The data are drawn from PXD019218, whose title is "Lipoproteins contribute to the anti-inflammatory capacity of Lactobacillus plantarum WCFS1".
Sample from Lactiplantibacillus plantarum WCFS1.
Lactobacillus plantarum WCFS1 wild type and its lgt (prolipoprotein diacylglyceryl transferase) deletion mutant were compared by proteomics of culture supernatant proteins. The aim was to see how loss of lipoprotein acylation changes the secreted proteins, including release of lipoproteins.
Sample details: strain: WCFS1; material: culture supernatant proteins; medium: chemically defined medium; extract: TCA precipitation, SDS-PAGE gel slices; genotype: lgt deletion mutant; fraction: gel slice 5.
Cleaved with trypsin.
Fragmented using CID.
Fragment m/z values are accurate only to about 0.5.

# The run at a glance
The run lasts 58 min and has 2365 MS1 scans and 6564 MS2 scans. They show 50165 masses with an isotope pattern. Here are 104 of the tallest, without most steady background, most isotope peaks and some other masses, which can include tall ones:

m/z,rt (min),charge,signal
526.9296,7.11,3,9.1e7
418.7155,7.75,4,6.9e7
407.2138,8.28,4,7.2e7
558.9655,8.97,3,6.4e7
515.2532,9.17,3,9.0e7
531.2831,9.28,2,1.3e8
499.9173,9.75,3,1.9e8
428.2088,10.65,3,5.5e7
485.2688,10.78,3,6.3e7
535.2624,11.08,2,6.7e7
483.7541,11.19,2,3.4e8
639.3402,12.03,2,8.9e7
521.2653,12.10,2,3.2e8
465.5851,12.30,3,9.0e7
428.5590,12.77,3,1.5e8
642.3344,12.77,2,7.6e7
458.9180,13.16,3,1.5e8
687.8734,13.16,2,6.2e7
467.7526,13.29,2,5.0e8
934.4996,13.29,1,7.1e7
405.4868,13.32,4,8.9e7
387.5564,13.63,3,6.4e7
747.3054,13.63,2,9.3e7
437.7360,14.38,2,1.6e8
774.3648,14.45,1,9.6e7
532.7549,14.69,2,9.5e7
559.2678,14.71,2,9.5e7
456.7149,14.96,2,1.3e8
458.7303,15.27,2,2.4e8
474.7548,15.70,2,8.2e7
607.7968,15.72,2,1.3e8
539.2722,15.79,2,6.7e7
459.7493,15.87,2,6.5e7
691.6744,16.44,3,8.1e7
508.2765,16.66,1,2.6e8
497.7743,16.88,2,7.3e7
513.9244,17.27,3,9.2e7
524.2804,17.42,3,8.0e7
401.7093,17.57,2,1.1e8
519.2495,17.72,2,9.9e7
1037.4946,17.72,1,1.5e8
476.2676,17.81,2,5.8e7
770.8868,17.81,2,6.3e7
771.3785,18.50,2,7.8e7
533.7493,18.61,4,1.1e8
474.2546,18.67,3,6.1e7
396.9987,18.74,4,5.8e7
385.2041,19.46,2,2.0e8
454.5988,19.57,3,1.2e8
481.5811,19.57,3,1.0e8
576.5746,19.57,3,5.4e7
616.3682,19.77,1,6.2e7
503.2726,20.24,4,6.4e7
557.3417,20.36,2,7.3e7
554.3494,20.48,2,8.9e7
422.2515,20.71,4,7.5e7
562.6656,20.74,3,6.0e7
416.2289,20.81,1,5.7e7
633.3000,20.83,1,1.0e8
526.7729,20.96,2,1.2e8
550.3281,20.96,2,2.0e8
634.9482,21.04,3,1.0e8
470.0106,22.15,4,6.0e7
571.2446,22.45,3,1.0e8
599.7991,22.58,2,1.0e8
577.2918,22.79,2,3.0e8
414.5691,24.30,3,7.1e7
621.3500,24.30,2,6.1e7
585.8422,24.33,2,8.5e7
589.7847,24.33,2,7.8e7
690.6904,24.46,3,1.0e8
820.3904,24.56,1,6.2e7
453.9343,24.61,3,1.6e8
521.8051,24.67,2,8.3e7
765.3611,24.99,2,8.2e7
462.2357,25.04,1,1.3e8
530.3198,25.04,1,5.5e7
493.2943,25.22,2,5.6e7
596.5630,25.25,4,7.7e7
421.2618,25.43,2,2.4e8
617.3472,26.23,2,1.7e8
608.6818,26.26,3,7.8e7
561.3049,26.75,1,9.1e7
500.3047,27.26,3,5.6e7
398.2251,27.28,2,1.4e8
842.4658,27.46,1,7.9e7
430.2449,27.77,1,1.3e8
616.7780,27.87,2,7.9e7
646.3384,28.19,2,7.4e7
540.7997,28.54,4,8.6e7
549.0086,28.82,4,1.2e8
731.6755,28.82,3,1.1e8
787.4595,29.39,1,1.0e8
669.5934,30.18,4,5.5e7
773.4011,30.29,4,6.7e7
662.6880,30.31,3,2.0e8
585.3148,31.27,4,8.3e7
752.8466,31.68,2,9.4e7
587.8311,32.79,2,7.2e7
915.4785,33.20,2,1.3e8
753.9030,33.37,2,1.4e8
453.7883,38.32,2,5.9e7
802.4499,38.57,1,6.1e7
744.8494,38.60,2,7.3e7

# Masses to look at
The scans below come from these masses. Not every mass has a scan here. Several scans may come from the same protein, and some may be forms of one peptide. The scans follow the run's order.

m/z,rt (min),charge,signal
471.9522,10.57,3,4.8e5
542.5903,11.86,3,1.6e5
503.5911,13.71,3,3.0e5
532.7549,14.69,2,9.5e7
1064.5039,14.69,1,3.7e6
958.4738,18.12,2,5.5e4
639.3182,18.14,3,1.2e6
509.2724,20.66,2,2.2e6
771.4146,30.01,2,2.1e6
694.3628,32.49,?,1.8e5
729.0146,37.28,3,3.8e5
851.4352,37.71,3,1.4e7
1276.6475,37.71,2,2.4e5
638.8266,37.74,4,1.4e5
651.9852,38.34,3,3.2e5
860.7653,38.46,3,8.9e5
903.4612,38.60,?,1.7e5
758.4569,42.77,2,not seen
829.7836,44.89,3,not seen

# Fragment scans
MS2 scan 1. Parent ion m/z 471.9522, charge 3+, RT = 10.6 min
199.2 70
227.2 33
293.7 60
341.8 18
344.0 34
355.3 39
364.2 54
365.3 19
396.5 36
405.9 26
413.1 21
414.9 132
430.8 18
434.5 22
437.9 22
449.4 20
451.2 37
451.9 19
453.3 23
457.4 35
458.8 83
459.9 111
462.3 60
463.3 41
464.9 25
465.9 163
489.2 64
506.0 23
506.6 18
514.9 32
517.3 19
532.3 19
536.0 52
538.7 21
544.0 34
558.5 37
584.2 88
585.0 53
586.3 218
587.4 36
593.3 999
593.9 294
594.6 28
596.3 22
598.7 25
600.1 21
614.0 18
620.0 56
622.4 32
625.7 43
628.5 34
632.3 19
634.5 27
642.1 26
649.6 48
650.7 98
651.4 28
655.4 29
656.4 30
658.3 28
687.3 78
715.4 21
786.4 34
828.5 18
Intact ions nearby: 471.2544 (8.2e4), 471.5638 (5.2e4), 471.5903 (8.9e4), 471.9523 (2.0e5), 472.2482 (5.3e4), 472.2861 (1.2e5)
Suggested sequence: LGKNSKVTPGIATK (0.99)
From: ABC transporter, substrate binding protein (lp_0201, F9UT08)
Fragment matches: 489.2 y5, 586.3 y6, 687.3 y7, 786.4 y8, 622.4 y12++, 650.7 y13++, 413.1 b4, 628.5 b6, 828.5 b8, 414.9 b8++, 584.2 b12++, 465.9 parent-H2O+++, 587.4 y6 13C

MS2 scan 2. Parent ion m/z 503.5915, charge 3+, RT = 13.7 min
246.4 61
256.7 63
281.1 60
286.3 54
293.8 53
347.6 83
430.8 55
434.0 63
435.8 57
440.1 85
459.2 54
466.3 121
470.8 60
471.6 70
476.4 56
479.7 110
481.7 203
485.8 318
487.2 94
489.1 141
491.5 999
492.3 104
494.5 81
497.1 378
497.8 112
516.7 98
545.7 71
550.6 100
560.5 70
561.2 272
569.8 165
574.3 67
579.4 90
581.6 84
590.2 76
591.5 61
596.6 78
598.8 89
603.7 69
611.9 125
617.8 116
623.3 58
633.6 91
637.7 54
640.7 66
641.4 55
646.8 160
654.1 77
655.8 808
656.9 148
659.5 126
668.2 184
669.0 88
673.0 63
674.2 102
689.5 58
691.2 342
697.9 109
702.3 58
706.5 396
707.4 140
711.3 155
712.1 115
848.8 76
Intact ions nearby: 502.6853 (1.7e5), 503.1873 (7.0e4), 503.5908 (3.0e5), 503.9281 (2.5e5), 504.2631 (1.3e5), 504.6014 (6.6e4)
Suggested sequence: PTTGKDFATENTVK (0.35)
From: ABC transporter, substrate binding protein (lp_0201, F9UT08), if the peptide is right
Fragment matches: 590.2 y5, 691.2 y6, 655.8 y12++, 706.5 y13++, 497.8 parent-H2O+++

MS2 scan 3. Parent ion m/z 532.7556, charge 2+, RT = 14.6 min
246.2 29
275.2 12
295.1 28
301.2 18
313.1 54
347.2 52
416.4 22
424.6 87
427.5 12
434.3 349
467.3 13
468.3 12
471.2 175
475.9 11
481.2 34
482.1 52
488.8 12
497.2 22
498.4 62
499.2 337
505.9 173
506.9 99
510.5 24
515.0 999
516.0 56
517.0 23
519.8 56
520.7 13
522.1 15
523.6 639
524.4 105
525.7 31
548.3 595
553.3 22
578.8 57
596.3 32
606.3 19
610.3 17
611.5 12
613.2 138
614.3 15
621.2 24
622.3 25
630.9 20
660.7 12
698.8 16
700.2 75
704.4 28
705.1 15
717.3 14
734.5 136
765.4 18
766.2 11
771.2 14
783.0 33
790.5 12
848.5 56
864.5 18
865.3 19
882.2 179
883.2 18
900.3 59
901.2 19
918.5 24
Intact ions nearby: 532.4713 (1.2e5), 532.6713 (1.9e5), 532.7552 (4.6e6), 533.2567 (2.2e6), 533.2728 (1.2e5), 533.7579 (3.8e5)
Suggested sequence: ESNWNSTVK (0.99)
From: Extracellular transglycosylase (lp_0302, F9UTQ7)
Fragment matches: 246.2 y2, 347.2 y3, 434.3 y4, 548.3 y5, 734.5 y6, 848.5 y7, 424.6 y7++, 313.1 b3-H2O, 499.2 b4-H2O, 613.2 b5-H2O, 700.2 b6-H2O, 523.6 parent-H2O++

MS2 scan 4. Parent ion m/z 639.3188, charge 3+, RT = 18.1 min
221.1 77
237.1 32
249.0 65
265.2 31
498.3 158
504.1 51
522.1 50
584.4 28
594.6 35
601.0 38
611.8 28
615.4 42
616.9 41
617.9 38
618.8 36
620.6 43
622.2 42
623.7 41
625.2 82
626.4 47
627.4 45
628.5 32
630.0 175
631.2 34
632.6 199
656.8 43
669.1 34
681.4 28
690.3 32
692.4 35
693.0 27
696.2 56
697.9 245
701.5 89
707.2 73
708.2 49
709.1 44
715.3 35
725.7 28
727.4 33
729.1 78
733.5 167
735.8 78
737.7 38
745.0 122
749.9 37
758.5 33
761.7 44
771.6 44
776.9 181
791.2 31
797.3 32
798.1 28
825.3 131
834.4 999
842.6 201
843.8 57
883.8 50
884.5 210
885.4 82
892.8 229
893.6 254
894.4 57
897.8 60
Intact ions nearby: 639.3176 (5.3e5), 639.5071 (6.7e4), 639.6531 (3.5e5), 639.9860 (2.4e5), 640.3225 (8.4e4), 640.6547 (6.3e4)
Suggested sequence: TFDSAINTANSTTSTTKR (0.90)
From: ABC transporter, substrate binding protein (lp_0201, F9UT08)
Fragment matches: 498.3 y9++, 584.4 y11++, 697.9 y13++, 733.5 y14++, 776.9 y15++, 834.4 y16++, 249.0 b2, 522.1 b5, 632.6 y12-H2O++, 221.1 a2

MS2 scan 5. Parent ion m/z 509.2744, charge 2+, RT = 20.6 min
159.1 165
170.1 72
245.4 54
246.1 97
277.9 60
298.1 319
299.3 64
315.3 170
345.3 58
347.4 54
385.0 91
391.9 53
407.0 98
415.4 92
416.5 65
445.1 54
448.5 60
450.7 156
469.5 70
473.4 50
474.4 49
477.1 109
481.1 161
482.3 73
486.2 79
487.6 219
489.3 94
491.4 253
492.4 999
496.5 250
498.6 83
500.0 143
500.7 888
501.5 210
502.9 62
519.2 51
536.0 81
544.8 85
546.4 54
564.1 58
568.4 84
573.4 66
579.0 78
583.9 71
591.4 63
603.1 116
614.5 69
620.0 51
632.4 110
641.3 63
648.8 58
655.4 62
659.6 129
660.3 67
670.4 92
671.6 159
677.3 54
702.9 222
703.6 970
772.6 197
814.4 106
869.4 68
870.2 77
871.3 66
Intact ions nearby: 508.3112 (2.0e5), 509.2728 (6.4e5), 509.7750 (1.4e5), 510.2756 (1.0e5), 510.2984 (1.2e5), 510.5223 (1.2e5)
Suggested sequence: WQALATAEK (0.95)
From: ABC transporter, substrate binding protein (lp_0201, F9UT08)
Fragment matches: 347.4 y3, 632.4 y6, 703.6 y7, 315.3 b2, 671.6 b6, 614.5 y6-H2O, 298.1 b2-NH3, 482.3 b4-NH3, 500.7 parent-H2O++

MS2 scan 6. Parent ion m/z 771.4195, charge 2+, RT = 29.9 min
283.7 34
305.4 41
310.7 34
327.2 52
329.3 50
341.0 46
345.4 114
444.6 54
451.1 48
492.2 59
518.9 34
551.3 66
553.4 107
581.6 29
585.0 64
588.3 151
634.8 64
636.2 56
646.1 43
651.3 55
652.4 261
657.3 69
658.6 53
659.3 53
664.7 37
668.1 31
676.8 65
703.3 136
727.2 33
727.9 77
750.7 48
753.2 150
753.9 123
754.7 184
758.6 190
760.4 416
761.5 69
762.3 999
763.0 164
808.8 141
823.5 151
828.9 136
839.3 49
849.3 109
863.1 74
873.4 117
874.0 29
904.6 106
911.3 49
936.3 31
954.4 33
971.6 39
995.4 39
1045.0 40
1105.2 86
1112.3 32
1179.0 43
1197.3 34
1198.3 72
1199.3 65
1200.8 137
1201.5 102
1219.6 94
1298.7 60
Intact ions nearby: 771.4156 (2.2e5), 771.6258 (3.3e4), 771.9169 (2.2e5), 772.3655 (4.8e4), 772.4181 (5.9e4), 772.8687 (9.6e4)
Suggested sequence: QLVNDVLGDGSVTPK (0.99)
From: ABC transporter, substrate binding protein (lp_0201, F9UT08)
Fragment matches: 588.3 y6, 703.3 y7, 760.4 y8, 873.4 y9, 1201.5 y12, 839.3 b8, 954.4 b9, 1298.7 b13, 327.2 y3-H2O, 651.3 b6-H2O, 652.4 b6-NH3, 762.3 parent-H2O++, 761.5 y8 13C

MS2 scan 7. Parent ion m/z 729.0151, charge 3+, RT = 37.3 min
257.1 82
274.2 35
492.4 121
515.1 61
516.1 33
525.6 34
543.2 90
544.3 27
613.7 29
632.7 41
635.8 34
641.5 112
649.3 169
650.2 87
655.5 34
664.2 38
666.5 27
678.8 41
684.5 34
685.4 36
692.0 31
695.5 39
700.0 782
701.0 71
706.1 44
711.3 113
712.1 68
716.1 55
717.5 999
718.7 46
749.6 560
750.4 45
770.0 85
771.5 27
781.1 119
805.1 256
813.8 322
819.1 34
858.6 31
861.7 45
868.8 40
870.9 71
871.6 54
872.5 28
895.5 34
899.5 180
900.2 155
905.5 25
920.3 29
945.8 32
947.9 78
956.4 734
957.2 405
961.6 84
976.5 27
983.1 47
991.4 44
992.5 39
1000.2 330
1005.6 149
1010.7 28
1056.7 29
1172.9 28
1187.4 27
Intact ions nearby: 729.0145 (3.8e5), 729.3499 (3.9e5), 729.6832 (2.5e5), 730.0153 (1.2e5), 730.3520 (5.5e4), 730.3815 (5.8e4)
Suggested sequence: WSNGDQVTAQDFVYGWRR (0.99)
From: ABC transporter, substrate binding protein (lp_0201, F9UT08)
Fragment matches: 492.4 y7++, 613.7 y9++, 649.3 y10++, 700.0 y11++, 749.6 y12++, 813.8 y13++, 870.9 y14++, 899.5 y15++, 956.4 y16++, 1000.2 y17++, 274.2 b2, 543.2 b5-NH3

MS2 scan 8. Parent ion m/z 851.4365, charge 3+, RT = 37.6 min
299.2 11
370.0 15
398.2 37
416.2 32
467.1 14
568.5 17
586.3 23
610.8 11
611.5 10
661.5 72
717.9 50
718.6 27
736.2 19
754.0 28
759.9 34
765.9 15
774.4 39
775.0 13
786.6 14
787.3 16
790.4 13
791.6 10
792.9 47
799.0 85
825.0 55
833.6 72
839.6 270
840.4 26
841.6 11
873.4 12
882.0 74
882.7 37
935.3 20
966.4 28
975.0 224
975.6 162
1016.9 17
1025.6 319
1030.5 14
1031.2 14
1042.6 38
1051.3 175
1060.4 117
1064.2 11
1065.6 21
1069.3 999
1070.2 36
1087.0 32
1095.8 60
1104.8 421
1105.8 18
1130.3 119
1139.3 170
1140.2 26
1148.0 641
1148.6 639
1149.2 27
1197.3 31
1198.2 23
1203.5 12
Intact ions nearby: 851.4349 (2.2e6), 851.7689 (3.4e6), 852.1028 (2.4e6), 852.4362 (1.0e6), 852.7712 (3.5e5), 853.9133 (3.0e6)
Suggested sequence: TGVSASTWNTIITRESNWNSTVK (0.99)
From: Extracellular transglycosylase (lp_0302, F9UTQ7)
Fragment matches: 661.5 y11++, 717.9 y12++, 774.4 y13++, 825.0 y14++, 882.0 y15++, 975.0 y16++, 1025.6 y17++, 1069.3 y18++, 1104.8 y19++, 1148.0 y20++, 799.0 y21+++, 1139.3 y20-H2O++, 398.2 b5-H2O, 586.3 b7-H2O, 1051.3 b19-H2O++, 1060.4 b19++ or y18-H2O++

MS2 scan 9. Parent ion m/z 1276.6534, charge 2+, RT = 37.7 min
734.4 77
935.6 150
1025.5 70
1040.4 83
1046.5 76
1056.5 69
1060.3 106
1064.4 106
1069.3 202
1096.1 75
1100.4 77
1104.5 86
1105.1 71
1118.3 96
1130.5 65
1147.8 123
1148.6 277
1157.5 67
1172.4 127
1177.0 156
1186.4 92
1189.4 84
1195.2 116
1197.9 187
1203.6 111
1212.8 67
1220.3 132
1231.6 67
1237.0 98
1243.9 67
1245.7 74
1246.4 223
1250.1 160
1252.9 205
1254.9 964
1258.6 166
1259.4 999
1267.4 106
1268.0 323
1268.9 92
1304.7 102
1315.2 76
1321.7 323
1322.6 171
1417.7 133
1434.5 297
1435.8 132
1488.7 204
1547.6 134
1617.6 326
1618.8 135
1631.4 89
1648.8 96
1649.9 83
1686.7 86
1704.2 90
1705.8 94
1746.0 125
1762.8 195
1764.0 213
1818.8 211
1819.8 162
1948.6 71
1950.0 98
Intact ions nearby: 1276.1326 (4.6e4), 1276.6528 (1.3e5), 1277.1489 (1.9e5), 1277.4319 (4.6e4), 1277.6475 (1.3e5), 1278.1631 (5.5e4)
Suggested sequence: TGVSASTWNTIITRESNWNSTVK (0.99)
From: Extracellular transglycosylase (lp_0302, F9UTQ7)
Fragment matches: 734.4 y6, 935.6 y8, 1064.4 y9, 1220.3 y10, 1321.7 y11, 1434.5 y12, 1547.6 y13, 1648.8 y14, 1762.8 y15, 1025.5 y17++, 1104.5 y19++, 1118.3 b11, 1231.6 b12, 1488.7 b14, 1617.6 b15, 1818.8 b17, 1046.5 y9-H2O, 1417.7 y12-NH3, 1100.4 b11-H2O, 1686.7 b16-H2O, 1268.0 parent-H2O++, 1322.6 y11 13C, 1649.9 y14 13C, 1819.8 b17 13C

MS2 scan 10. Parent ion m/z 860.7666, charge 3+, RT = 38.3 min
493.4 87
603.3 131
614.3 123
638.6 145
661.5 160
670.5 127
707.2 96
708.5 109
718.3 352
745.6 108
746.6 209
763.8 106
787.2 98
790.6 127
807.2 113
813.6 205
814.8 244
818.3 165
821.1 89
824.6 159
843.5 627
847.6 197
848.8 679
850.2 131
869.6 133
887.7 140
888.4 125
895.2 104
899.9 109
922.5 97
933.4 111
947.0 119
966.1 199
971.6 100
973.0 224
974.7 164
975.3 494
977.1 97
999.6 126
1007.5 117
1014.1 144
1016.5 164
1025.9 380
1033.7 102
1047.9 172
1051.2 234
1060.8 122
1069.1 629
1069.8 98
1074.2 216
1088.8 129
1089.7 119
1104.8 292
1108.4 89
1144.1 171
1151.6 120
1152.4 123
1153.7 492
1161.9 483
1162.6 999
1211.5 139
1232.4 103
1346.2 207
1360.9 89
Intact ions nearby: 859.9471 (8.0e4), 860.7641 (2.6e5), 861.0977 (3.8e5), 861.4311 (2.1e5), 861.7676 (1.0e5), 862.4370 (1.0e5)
Relative to scan 8, the neutral mass is about 27.99 Da heavier. The peaks in common include scan 8's y11++, y12++, y16++, y17++, y18++ and y19++. Moved by the same mass, divided by the ion's charge: that scan's y20++ to 1161.9.
Suggested sequence: TGVS[Formyl]ASTWNTIITRESNWNSTVK (0.85)
From: Extracellular transglycosylase (lp_0302, F9UTQ7)
Fragment matches: 661.5 y11++, 718.3 y12++, 975.3 y16++, 1025.9 y17++, 1069.1 y18++, 1104.8 y19++, 1161.9 y20++, 1211.5 y21++, 818.3 b8, 1074.2 b19++, 614.3 b7-H2O

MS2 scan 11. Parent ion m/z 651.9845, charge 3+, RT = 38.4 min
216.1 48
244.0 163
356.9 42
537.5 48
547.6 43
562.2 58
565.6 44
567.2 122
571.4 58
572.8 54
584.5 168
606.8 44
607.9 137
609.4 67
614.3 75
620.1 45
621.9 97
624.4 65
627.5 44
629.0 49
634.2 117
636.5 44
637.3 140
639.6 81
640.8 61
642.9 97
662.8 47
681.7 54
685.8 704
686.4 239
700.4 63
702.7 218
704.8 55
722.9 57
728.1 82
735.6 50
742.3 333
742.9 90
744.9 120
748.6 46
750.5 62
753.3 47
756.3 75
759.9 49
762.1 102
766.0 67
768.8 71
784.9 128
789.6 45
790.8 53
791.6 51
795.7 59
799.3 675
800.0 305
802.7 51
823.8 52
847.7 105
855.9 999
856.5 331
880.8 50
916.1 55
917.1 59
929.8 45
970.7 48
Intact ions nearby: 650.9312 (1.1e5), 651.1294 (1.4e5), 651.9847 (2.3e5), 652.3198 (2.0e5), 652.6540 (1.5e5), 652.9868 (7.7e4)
Suggested sequence: GWLNLPTDYDKEEFAR (0.90)
From: Glucose-6-phosphate isomerase (pgi, Q88UI4)
Fragment matches: 637.3 y10++, 685.8 y11++, 742.3 y12++, 799.3 y13++, 855.9 y14++, 244.0 b2, 584.5 b5, 634.2 y5-NH3, 567.2 b5-NH3, 216.1 a2

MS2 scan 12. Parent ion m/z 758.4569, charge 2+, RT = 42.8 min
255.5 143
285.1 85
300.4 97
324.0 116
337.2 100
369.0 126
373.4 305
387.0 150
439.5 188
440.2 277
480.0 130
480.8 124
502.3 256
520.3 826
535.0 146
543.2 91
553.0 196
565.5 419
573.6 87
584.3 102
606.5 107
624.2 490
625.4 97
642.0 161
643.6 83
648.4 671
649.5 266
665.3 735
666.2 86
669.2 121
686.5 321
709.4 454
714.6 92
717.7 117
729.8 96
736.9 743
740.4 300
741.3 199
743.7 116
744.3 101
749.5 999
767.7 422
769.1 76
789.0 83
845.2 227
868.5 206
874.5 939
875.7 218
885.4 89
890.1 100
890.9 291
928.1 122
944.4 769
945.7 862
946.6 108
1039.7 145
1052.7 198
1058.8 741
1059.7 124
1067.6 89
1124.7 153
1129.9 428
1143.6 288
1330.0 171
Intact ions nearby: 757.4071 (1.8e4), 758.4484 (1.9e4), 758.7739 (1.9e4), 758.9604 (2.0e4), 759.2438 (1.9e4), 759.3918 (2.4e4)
Suggested sequence: SVAEALAILKFTPR (0.99)
From: Large ribosomal subunit protein uL22 (rplV, Q88XY1)
Fragment matches: 373.4 y3, 520.3 y4, 648.4 y5, 874.5 y7, 945.7 y8, 1058.8 y9, 1129.9 y10, 565.5 y10++, 1330.0 y12, 665.3 y12++, 387.0 b4, 868.5 b9, 1143.6 b11, 502.3 y4-H2O, 440.2 b5-H2O, 749.5 parent-H2O++, 649.5 y5 13C, 875.7 y7 13C, 946.6 y8 13C, 1059.7 y9 13C

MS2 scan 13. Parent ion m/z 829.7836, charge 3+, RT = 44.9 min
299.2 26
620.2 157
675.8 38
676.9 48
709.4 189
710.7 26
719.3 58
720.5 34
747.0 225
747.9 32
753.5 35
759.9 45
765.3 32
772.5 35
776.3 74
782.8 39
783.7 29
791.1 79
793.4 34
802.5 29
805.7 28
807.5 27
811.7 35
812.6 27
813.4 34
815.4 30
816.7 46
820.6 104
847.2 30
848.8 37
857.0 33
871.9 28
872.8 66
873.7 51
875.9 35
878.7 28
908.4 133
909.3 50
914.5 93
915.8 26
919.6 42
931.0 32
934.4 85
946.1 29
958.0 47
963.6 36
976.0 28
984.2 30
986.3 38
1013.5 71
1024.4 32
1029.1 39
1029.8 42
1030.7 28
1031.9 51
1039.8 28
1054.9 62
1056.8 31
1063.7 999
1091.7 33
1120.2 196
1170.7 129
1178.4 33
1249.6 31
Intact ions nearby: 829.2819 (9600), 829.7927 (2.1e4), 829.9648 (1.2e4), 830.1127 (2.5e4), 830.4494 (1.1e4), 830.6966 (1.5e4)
Suggested sequence: FTLPNVALLRDDVEQGVPNYVK (0.99)
From: Cell wall hydrolase/muramidase, N-terminal (acm3-N, F9USQ6)
Fragment matches: 620.2 y5, 719.3 y6, 776.3 y7, 759.9 y13++, 908.4 y16++, 958.0 y17++, 1063.7 y19++, 709.4 y19+++, 1120.2 y20++, 747.0 y20+++, 1170.7 y21++, 934.4 b17++

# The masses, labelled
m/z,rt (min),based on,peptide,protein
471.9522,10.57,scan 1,LGKNSKVTPGIATK,"ABC transporter, substrate binding protein (F9UT08)"
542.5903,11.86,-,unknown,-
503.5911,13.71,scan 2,PTTGKDFATENTVK (only a guess),"ABC transporter, substrate binding protein (F9UT08), if the peptide is right"
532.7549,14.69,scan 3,ESNWNSTVK,Extracellular transglycosylase (F9UTQ7)
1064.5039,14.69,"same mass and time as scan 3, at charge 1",ESNWNSTVK,Extracellular transglycosylase (F9UTQ7)
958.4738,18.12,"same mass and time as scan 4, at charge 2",TFDSAINTANSTTSTTKR,"ABC transporter, substrate binding protein (F9UT08)"
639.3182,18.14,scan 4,TFDSAINTANSTTSTTKR,"ABC transporter, substrate binding protein (F9UT08)"
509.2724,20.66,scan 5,WQALATAEK,"ABC transporter, substrate binding protein (F9UT08)"
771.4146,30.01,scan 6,QLVNDVLGDGSVTPK,"ABC transporter, substrate binding protein (F9UT08)"
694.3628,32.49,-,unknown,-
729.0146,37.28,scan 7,WSNGDQVTAQDFVYGWRR,"ABC transporter, substrate binding protein (F9UT08)"
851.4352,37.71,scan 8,TGVSASTWNTIITRESNWNSTVK,Extracellular transglycosylase (F9UTQ7)
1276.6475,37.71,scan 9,TGVSASTWNTIITRESNWNSTVK,Extracellular transglycosylase (F9UTQ7)
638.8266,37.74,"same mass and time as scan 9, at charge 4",TGVSASTWNTIITRESNWNSTVK,Extracellular transglycosylase (F9UTQ7)
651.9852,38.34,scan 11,GWLNLPTDYDKEEFAR,pgi
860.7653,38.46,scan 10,TGVS[Formyl]ASTWNTIITRESNWNSTVK,Extracellular transglycosylase (F9UTQ7)
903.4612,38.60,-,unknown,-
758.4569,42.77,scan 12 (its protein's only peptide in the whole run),SVAEALAILKFTPR,rplV (rests on one peptide)
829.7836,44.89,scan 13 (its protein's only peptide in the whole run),FTLPNVALLRDDVEQGVPNYVK,acm3-N (rests on one peptide)

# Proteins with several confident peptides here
- Scans 1, 4, 5, 6 and 7: 5 peptides of ABC transporter, substrate binding protein (lp_0201, F9UT08). These scans cover residues 82-95, 115-132, 331-345 and 482-508 of its 553 residues. Scan 2 may belong here too.
- Scans 3, 8, 9 and 10: 2 peptides of Extracellular transglycosylase (lp_0302, F9UTQ7). These scans cover residues 204-226 of its 267 residues.